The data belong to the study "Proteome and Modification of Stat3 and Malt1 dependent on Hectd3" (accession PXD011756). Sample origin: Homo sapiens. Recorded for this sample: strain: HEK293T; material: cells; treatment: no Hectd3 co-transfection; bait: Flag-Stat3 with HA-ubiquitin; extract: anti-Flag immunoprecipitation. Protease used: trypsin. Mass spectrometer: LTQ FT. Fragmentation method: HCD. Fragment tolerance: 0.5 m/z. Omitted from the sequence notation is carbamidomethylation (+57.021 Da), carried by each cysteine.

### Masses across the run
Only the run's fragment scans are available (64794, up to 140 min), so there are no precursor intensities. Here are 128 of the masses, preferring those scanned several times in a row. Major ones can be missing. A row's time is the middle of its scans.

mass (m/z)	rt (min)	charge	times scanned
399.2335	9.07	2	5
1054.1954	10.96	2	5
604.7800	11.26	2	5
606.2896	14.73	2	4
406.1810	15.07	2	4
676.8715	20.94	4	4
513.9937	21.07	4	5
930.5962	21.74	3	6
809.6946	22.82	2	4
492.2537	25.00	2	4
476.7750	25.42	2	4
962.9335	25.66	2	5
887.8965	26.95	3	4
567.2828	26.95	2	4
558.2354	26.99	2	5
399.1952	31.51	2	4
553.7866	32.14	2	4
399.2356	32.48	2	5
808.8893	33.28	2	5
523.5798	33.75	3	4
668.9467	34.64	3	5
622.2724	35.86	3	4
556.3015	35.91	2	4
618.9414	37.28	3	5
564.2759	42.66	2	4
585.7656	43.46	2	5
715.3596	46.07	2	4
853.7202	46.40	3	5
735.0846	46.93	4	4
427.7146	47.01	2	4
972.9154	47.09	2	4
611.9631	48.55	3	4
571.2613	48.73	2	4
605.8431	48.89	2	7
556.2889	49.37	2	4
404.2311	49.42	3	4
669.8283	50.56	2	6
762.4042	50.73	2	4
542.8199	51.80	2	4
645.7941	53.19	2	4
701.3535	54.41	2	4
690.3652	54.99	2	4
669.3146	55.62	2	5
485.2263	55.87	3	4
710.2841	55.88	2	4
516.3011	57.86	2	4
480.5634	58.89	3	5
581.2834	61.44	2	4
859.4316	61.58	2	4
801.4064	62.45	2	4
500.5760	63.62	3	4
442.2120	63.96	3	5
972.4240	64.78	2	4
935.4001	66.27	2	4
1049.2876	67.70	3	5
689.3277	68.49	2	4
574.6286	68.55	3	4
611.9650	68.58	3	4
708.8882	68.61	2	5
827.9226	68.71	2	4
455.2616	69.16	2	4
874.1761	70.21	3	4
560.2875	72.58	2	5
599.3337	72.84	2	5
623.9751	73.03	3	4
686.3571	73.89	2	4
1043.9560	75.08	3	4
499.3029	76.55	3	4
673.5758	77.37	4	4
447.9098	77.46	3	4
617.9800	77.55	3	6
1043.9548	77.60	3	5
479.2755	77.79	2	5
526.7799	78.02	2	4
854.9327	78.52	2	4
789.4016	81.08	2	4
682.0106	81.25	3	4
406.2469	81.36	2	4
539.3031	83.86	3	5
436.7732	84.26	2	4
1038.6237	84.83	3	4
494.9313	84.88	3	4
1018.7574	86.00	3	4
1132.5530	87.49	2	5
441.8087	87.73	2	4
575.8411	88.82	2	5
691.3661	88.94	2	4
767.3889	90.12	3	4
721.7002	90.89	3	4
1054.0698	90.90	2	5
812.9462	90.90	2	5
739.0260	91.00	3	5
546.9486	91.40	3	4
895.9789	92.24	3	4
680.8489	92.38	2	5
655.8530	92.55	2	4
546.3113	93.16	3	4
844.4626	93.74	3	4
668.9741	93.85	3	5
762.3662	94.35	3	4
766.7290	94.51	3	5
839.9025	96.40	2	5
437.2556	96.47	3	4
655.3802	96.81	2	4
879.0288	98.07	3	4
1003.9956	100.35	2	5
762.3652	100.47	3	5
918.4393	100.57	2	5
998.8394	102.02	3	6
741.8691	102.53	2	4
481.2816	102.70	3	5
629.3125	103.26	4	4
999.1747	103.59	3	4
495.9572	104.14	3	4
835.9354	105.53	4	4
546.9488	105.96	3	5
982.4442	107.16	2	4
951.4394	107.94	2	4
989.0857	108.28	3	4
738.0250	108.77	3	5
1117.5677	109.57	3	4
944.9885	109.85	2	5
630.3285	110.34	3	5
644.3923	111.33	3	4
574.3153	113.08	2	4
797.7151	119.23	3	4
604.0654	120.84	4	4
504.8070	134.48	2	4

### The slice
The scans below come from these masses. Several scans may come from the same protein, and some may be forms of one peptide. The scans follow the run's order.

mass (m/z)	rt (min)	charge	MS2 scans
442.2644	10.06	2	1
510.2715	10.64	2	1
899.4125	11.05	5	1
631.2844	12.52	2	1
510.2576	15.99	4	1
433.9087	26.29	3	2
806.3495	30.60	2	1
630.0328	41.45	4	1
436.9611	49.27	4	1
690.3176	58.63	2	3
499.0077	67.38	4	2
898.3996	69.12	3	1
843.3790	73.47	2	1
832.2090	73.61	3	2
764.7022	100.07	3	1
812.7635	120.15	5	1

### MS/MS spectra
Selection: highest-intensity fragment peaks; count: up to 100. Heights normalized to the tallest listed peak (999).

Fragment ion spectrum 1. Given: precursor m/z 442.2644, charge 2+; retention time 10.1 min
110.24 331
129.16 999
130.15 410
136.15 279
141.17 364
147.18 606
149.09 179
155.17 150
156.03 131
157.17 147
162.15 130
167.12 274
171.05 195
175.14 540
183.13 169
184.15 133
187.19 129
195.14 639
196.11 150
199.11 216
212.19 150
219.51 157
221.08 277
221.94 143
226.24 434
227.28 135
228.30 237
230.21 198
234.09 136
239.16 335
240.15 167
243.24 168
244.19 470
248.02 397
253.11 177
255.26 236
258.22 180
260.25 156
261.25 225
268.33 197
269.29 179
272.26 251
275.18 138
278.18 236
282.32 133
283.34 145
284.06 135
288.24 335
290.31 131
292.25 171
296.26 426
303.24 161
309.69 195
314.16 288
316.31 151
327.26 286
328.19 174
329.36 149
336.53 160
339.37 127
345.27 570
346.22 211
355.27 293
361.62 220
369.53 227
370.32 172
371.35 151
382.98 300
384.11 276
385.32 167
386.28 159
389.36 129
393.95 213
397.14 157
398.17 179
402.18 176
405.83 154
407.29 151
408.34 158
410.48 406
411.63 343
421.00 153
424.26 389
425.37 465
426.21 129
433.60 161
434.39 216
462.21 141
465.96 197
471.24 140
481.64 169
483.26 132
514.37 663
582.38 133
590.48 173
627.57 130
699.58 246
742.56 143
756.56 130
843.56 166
Peak assignments: y1+ = 147.18, y3+ = 345.27, b2+ = 226.24, b3+ = 355.27, y1-H2O+ = 129.16, a3+ or y3-H2O+ = 327.26, prec-H2O++ = 433.60
Proposed sequence: KPEALPTK (95%)

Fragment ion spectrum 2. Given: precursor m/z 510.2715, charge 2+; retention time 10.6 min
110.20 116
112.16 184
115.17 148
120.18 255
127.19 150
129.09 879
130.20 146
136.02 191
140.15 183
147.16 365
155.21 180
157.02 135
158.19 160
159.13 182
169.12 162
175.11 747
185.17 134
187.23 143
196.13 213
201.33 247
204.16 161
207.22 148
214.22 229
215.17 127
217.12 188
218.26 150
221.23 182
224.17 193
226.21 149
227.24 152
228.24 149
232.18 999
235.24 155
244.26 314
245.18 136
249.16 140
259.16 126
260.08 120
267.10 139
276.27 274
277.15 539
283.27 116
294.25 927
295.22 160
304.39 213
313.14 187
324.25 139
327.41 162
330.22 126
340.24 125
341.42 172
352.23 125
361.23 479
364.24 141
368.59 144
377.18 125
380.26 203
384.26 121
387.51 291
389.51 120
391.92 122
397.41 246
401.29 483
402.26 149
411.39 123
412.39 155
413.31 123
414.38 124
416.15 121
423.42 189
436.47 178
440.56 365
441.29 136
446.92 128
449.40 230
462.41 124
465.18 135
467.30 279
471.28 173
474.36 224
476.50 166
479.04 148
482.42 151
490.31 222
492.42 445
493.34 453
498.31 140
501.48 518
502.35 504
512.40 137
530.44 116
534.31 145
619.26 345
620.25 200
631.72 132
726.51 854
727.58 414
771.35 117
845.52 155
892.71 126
Peak assignments: y1+ = 175.11, y2+ = 304.39, y3+ = 401.29, y4+ = 530.44, y6+ = 726.51, b2+ = 294.25, b4+ = 490.31, b5+ = 619.26, b7+ = 845.52, b2-H2O+ = 276.27, b2-NH3+ = 277.15, prec-H2O++ = 501.48, y3+ M+1 = 402.26, y6+ M+1 = 727.58
Proposed sequence: HRPVEPER (98%)

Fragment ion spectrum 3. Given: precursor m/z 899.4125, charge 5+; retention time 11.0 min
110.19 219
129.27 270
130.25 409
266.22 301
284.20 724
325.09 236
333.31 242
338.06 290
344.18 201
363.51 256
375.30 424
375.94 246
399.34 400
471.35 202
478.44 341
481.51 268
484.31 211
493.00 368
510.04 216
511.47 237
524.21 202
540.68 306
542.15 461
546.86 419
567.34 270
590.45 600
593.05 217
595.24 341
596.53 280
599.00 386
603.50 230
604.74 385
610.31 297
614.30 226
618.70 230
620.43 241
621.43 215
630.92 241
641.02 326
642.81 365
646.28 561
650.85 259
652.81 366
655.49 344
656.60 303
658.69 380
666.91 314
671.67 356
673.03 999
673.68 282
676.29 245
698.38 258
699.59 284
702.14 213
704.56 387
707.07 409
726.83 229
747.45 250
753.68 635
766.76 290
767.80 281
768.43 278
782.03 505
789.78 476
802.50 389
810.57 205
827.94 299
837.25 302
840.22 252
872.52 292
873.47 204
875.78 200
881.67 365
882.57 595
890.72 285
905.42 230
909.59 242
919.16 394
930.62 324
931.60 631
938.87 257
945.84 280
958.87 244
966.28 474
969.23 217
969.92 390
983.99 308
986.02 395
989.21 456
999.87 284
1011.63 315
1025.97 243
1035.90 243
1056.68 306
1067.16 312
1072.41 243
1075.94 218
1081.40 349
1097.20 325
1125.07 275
Peak assignments: nothing assigned
Proposed sequence: no confident match

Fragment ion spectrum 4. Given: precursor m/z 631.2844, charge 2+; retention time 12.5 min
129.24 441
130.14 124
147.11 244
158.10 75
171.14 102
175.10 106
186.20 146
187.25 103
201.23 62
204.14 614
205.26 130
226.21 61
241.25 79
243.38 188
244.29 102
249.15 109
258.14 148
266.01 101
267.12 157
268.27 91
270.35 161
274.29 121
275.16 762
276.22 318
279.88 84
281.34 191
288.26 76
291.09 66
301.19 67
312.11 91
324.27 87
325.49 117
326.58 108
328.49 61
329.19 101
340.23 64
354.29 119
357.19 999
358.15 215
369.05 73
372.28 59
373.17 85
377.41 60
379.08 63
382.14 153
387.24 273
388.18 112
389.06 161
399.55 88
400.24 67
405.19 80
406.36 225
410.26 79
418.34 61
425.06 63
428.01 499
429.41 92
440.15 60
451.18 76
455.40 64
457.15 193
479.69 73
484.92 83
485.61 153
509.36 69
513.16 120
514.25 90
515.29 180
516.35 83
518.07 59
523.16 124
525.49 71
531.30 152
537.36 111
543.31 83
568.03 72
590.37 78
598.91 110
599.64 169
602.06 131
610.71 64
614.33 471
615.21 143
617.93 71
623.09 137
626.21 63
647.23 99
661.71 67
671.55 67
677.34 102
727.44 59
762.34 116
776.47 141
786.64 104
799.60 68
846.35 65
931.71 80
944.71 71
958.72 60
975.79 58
Peak assignments: y1+ = 147.11, y2+ = 276.22, y3+ = 405.19, y8+ = 776.47, b2+ = 186.20, b7+ = 543.31, b8+ = 614.33, y1-H2O+ = 129.24, y3-H2O+ = 387.24, b3-NH3+ = 226.21, a2+ = 158.10, b5+ or b11++ = 429.41, b8+ M+1 = 615.21
Proposed sequence: KGGGEGGAGADEEK (98%)

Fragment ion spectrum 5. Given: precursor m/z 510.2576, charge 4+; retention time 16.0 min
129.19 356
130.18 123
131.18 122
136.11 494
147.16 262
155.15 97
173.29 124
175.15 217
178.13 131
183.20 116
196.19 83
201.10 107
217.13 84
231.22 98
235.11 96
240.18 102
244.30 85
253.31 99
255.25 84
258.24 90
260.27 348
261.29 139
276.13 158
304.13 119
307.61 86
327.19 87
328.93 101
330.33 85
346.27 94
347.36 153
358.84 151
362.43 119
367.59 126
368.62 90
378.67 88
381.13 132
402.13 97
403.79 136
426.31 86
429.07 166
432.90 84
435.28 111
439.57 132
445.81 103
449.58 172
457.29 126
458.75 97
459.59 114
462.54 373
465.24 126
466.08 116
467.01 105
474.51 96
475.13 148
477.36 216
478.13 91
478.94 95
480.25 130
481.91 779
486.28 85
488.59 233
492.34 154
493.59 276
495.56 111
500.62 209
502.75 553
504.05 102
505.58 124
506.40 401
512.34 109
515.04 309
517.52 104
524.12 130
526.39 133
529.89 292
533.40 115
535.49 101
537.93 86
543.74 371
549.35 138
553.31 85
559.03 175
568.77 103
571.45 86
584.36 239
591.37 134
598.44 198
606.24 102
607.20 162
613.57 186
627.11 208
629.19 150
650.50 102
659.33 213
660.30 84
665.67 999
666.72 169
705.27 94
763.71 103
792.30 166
Peak assignments: nothing assigned
Proposed sequence: unidentified

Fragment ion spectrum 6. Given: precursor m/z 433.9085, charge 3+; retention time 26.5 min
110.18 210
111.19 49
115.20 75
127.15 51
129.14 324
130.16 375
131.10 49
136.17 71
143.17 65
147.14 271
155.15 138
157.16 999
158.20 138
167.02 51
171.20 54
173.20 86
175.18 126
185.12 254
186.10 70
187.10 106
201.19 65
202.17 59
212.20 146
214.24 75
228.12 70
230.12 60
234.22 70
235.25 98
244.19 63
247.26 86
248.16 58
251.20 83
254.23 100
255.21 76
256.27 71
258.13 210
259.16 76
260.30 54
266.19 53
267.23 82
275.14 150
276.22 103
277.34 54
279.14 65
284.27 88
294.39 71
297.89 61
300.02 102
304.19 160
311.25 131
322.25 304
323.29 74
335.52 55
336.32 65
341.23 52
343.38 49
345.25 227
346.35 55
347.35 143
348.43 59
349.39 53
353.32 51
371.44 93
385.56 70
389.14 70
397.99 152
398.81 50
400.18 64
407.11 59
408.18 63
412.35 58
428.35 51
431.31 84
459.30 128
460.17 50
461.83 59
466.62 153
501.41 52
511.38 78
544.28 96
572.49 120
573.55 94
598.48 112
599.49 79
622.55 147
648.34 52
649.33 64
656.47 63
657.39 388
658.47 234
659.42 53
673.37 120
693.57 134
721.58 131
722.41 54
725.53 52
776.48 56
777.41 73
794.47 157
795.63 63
Peak assignments: y1+ = 147.14, y3+ = 345.25, y3++ = 173.20, y5+ = 501.41, y5++ = 251.20, y6+ = 598.48, y6++ = 300.02, b2+ = 258.13, b3+ = 371.44, a1+ or y1-H2O+ = 129.14
Proposed sequence: RTIGSGEPGVPTK as its M+1 isotope (70%); else RVELWREPSK (5%)
The fragments do not clearly separate these candidates.

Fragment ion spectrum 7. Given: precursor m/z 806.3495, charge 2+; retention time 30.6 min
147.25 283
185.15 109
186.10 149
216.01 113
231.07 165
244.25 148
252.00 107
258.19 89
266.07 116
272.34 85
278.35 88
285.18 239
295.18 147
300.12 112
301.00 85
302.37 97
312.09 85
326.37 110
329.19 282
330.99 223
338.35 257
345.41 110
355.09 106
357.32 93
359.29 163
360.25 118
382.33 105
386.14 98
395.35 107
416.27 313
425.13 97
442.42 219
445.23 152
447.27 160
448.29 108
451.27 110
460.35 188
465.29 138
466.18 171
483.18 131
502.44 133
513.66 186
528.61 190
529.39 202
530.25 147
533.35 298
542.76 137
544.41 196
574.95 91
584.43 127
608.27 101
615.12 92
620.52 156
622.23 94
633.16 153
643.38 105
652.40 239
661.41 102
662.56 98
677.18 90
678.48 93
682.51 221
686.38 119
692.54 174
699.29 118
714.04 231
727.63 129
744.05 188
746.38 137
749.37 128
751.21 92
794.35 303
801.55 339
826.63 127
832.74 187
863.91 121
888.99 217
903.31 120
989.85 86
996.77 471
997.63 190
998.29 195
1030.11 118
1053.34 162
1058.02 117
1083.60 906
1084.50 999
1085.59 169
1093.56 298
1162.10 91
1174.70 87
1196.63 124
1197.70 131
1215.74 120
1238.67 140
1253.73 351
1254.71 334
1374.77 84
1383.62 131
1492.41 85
Peak assignments: y1+ = 147.25, y5+ = 533.35, y6+ = 620.52, y8+ = 794.35, y10+ = 996.77, y11+ = 1083.60, y12+ = 1196.63, y13+ = 1253.73, b2+ = 231.07, b3+ = 359.29, b4+ = 416.27, b5+ = 529.39, b7-NH3+ = 686.38, y10+ M+1 = 997.63, y13+ M+1 = 1254.71
Proposed sequence: DDQGLSSDSSSSLGEK (99%)

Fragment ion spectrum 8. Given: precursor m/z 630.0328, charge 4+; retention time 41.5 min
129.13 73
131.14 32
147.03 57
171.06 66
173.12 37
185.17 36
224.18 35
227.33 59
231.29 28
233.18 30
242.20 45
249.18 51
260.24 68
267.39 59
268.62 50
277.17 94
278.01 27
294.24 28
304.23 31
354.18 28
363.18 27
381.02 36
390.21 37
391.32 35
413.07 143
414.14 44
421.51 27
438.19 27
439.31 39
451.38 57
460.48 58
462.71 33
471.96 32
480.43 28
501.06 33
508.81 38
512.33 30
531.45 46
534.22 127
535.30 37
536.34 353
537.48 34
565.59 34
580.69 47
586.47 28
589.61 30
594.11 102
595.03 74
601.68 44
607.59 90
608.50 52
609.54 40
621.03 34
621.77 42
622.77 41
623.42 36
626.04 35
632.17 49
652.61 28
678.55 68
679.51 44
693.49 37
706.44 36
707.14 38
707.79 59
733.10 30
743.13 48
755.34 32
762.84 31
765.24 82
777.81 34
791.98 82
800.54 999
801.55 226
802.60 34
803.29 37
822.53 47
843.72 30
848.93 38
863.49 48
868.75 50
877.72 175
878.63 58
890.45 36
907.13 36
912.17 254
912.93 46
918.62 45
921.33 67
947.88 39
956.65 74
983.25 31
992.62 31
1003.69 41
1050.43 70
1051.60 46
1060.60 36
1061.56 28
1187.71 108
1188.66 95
Peak assignments: y1+ = 147.03, y21++ = 800.54, y21+++ = 534.22, b12++ = 536.34, b14++ = 594.11, y21-H2O++ = 791.98, y24-H2O++ or y24-NH3++ = 877.72
Proposed sequence: GGGGWGSWGGGRGGGGGAGKGGGGDGGGQGGK as its M+1 isotope (98%)

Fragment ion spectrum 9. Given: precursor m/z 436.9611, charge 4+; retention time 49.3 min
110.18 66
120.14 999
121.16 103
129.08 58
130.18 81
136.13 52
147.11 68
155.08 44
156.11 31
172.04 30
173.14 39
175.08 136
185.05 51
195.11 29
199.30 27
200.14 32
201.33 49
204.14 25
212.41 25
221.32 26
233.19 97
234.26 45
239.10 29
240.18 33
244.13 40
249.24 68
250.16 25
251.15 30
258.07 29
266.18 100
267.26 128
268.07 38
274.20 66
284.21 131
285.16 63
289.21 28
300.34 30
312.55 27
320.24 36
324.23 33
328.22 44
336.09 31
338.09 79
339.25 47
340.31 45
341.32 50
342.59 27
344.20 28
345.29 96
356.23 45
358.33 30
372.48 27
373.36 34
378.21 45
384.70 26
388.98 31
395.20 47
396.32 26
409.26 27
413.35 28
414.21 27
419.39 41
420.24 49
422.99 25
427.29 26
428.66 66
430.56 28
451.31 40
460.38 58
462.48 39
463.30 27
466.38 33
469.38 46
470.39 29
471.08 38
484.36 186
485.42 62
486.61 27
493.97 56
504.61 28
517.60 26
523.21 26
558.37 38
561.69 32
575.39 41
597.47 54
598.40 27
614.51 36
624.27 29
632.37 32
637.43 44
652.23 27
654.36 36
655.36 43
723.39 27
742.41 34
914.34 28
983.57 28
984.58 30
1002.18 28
Peak assignments: y1+ = 147.11, y2+ = 284.21, y3+ = 413.35, y4+ = 484.36, y5+ = 597.47, y9+++ = 345.29, b5+ = 655.36, y1-NH3+ = 130.18, y2-H2O+ = 266.18, y2-NH3+ = 267.26, a2+ = 233.19, imm. H = 110.18, imm. F = 120.14, y4+ M+1 = 485.42, y5+ M+1 = 598.40
Proposed sequence: FLQEHGSDSFLAEHK (98%)

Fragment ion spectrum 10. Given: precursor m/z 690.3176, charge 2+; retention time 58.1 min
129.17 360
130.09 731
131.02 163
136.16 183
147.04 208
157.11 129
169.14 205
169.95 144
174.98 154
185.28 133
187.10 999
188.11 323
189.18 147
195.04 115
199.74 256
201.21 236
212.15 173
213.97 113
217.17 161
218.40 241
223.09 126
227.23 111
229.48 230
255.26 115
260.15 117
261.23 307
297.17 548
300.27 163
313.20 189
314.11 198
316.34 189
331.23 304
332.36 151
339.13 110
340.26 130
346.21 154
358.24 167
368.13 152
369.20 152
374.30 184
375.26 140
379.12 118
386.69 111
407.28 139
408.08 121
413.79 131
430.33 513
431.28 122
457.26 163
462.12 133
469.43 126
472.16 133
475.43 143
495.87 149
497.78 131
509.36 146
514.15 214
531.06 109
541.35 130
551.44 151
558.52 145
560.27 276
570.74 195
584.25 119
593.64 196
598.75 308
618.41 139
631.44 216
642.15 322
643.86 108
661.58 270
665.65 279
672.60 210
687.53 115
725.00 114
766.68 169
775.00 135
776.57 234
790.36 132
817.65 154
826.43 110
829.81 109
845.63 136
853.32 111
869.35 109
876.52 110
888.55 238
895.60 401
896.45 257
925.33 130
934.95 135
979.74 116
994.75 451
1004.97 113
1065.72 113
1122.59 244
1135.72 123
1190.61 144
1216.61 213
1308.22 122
Peak assignments: y1+ = 147.04, y2+ = 260.15, y3+ = 407.28, y7+ = 895.60, y8+ = 994.75, y9+ = 1065.72, y10+ = 1122.59, b2+ = 187.10, y1-H2O+ = 129.17, b2-H2O+ = 169.14, b4-H2O+ = 297.17, b5-H2O+ = 368.13, a5+ = 358.24, y7+ M+1 = 896.45
Proposed sequence: EGAGAVDEEDFIK (99%)

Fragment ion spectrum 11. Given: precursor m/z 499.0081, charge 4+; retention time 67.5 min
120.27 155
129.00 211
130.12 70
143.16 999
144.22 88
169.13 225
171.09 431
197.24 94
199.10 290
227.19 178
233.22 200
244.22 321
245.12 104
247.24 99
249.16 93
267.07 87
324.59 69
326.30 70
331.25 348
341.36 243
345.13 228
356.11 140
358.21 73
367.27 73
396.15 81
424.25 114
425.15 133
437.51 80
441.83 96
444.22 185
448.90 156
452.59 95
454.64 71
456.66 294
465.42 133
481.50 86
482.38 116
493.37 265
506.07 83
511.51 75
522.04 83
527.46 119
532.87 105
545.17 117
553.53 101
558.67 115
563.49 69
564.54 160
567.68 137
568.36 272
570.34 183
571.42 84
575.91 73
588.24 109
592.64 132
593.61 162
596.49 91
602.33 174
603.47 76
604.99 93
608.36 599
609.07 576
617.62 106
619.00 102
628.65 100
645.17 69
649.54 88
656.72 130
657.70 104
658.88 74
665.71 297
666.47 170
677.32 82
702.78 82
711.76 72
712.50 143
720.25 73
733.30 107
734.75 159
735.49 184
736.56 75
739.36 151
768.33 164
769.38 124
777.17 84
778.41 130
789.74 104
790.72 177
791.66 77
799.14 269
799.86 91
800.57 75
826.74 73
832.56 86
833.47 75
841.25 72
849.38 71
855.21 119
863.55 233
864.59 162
Peak assignments: y10+++ = 326.30, b2+ = 143.16, b4++ = 171.09, b12++ = 609.07
Proposed sequence: AAPTEVLSM(ox)TAQPGPGHGKK (85%)

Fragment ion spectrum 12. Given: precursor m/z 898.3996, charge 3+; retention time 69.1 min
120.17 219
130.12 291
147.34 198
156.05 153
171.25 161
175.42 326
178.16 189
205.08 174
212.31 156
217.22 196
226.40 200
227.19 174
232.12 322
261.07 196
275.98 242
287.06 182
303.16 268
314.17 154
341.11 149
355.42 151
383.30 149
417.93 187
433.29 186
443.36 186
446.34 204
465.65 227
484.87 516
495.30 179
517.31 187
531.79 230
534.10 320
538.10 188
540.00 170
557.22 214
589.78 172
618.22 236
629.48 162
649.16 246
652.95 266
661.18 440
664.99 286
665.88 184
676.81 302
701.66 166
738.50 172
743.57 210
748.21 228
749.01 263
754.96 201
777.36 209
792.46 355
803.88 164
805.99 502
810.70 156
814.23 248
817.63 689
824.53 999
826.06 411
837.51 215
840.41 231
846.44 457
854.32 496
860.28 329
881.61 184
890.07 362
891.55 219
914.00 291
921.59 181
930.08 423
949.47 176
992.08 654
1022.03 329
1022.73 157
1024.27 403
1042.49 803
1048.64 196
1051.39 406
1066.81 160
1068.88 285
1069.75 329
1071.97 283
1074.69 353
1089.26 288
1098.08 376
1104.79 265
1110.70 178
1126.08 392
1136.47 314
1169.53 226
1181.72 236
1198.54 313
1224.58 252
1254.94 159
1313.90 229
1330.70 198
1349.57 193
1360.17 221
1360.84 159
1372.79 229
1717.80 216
Peak assignments: nothing assigned
Proposed sequence: unassigned

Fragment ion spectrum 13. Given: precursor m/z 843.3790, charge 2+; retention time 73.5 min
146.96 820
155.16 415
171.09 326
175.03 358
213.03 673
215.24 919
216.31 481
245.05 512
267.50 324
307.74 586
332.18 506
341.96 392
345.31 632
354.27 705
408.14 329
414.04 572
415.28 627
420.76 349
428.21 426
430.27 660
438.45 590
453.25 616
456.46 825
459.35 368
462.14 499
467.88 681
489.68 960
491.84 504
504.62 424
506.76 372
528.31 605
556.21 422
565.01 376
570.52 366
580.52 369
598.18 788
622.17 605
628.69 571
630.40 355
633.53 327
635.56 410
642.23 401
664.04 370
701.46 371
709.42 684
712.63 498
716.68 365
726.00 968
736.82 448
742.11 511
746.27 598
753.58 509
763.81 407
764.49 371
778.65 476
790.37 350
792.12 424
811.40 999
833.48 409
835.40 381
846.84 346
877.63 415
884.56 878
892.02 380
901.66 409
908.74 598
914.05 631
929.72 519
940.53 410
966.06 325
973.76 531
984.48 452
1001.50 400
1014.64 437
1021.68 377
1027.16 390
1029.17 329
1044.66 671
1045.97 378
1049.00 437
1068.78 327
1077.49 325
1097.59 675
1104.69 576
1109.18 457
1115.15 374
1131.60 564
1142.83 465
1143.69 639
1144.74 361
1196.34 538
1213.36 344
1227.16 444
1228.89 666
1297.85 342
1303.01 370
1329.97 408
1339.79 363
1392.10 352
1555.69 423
Peak assignments: y1+ = 175.03, y7+ = 746.27, b5+ = 622.17, b6+ = 709.42
Proposed sequence: KSQYDSCAAGLESNR (45%)

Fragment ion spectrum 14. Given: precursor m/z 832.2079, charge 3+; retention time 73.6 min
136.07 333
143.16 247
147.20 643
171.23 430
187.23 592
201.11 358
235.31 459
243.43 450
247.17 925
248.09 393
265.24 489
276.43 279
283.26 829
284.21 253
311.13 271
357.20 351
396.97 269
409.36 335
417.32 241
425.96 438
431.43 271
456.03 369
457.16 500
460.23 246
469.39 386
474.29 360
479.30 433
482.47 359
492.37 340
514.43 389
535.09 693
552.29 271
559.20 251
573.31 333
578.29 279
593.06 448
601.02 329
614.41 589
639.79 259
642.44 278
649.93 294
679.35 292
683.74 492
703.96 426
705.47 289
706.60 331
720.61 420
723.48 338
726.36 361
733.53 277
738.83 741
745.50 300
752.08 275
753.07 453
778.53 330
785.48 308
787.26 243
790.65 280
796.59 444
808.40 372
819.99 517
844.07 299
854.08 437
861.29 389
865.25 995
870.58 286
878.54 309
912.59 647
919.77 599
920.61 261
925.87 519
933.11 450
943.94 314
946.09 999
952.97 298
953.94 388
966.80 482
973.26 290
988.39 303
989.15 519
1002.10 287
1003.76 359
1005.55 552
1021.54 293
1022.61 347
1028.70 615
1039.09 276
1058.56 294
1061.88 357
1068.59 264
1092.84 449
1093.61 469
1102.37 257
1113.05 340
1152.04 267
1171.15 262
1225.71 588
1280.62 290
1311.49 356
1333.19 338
Peak assignments: nothing assigned
Proposed sequence: unknown

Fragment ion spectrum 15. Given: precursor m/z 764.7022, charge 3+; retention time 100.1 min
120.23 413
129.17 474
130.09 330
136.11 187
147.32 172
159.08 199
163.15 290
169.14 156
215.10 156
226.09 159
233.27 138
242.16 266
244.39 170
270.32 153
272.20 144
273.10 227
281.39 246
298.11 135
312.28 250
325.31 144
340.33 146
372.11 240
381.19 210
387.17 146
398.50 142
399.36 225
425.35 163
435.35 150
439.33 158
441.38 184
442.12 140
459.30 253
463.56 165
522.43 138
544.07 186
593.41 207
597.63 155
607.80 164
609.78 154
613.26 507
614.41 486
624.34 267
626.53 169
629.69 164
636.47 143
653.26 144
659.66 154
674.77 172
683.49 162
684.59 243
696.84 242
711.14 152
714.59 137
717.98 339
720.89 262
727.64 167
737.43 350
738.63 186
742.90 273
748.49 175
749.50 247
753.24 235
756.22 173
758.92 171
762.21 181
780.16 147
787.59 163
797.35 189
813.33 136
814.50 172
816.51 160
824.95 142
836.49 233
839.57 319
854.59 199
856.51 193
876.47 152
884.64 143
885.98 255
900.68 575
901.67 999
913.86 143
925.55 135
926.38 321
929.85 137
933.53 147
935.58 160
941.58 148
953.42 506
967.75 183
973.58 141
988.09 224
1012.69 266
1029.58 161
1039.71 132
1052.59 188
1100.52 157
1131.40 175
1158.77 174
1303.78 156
Peak assignments: nothing assigned
Proposed sequence: not identified

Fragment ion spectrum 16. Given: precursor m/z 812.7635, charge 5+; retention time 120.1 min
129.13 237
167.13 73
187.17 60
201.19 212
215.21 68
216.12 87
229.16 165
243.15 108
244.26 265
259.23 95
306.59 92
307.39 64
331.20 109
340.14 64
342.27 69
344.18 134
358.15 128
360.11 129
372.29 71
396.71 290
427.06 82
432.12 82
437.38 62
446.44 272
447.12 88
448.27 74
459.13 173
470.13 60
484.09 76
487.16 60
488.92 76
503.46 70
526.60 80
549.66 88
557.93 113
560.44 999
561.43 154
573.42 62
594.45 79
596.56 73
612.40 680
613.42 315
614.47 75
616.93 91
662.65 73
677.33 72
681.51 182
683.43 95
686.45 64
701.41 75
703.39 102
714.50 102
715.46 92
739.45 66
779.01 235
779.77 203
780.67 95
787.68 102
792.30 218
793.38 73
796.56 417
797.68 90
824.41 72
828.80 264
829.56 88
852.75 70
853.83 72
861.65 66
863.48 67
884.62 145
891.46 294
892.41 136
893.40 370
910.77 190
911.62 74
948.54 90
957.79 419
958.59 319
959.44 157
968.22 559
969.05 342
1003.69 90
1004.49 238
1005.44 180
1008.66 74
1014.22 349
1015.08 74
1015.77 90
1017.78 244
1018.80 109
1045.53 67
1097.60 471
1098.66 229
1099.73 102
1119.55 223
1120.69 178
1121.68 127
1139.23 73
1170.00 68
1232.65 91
Peak assignments: nothing assigned
Proposed sequence: none found

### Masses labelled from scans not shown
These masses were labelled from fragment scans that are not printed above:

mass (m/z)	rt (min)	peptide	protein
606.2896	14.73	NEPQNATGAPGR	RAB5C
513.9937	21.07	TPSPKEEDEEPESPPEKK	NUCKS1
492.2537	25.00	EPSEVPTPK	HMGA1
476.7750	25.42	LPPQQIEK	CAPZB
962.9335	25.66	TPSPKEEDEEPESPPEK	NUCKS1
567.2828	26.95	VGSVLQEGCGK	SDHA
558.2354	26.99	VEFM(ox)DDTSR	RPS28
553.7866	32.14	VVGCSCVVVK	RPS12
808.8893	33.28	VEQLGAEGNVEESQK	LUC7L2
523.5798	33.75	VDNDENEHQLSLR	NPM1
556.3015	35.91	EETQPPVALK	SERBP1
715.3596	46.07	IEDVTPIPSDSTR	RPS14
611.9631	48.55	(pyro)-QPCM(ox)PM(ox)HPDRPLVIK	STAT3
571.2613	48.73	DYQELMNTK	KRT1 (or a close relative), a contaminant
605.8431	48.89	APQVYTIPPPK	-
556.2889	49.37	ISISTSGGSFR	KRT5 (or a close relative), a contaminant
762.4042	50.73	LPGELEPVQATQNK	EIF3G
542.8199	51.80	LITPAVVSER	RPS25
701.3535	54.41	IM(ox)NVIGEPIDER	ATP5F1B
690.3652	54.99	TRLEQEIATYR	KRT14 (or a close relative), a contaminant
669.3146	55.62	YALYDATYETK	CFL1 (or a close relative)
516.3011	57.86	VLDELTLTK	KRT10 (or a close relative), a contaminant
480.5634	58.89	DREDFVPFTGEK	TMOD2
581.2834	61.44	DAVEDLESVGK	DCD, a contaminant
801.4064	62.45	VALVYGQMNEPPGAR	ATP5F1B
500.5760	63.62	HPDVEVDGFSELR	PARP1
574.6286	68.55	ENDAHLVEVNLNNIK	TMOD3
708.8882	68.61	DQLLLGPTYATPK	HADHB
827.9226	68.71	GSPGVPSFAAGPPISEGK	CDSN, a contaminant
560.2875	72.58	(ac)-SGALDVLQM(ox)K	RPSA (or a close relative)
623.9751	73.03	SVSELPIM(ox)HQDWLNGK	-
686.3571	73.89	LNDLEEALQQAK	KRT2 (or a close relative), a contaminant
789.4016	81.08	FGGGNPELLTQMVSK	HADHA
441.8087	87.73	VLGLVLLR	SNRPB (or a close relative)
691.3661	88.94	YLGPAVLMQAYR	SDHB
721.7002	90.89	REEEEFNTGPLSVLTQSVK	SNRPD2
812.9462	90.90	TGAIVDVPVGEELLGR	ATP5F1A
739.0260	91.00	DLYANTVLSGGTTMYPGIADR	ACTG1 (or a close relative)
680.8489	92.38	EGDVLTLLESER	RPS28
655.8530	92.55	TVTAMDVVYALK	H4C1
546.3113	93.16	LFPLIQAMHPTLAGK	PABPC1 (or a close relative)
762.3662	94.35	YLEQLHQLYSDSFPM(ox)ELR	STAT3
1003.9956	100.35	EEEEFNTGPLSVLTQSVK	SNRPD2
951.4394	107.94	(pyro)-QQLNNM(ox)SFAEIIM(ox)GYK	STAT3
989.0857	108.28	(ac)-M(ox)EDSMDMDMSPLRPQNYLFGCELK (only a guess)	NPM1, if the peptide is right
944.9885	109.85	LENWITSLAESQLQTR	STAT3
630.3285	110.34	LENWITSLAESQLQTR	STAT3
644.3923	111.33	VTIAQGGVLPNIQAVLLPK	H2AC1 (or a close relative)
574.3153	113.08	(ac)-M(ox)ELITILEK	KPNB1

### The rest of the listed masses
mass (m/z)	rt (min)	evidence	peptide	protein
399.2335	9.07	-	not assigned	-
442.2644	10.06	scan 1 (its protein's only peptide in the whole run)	KPEALPTK	TRIM6 (rests on one peptide)
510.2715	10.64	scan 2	HRPVEPER	MRPL19
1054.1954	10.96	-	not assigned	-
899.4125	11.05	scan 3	not assigned	-
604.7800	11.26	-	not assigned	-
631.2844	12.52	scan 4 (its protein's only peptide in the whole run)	KGGGEGGAGADEEK	INHBA (rests on one peptide)
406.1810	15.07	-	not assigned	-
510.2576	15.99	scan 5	not assigned	-
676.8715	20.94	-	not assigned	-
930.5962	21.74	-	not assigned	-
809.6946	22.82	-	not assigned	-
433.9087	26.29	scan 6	RTIGSGEPGVPTK as its M+1 isotope (uncertain)	RBM26, if the peptide is right
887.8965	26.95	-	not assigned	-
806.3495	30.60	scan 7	DDQGLSSDSSSSLGEK	GCFC2
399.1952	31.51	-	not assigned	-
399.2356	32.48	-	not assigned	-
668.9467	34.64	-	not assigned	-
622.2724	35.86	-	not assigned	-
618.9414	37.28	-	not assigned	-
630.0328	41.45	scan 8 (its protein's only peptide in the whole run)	GGGGWGSWGGGRGGGGGAGKGGGGDGGGQGGK as its M+1 isotope	FBLL1 (rests on one peptide)
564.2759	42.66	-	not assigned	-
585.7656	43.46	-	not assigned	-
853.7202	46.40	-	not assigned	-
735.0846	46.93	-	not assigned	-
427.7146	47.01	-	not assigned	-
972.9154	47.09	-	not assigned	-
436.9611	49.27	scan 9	FLQEHGSDSFLAEHK	FKBP3
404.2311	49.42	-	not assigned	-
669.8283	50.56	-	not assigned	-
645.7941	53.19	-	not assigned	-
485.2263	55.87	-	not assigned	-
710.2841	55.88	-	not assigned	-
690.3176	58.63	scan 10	EGAGAVDEEDFIK	CLASP1
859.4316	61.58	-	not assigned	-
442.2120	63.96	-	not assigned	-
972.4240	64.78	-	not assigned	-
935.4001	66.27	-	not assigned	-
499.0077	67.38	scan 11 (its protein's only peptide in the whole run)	AAPTEVLSM(ox)TAQPGPGHGKK	PIP5K1C (rests on one peptide)
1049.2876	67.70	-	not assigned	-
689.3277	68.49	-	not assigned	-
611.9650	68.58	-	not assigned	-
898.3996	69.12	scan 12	not assigned	-
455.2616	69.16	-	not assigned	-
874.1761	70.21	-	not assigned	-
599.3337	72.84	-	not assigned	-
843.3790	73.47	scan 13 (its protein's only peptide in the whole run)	KSQYDSCAAGLESNR (only a guess)	IFT81, if the peptide is right (rests on one peptide)
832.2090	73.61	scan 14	not assigned	-
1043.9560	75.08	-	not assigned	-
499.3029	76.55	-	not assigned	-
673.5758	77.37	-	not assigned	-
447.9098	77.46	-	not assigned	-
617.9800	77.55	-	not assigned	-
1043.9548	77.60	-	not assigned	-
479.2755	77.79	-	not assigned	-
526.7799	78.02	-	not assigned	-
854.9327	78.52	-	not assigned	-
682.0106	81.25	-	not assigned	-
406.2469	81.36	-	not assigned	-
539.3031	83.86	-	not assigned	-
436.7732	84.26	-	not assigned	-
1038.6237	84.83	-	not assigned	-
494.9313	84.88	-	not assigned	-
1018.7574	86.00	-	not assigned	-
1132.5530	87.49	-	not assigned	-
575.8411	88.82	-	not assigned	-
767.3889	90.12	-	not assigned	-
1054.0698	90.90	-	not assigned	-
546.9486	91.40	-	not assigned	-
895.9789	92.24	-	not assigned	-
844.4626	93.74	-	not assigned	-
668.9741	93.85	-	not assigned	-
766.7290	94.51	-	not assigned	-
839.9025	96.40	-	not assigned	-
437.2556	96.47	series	probably a PEG-type polymer or detergent, one of a series 44.026 Da apart in neutral mass	-
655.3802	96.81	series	probably a PEG-type polymer or detergent, one of a series 44.026 Da apart in neutral mass	-
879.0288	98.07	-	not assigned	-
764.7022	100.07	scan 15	not assigned	-
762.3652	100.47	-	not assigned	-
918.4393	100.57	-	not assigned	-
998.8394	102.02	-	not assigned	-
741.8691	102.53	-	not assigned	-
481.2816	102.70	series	probably a PEG-type polymer or detergent, one of a series 44.026 Da apart in neutral mass	-
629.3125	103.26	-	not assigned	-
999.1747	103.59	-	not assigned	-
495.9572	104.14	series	probably a PEG-type polymer or detergent, one of a series 44.026 Da apart in neutral mass	-
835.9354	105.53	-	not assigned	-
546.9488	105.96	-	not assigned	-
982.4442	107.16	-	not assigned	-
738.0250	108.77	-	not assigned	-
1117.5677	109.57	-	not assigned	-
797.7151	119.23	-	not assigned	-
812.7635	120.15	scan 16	not assigned	-
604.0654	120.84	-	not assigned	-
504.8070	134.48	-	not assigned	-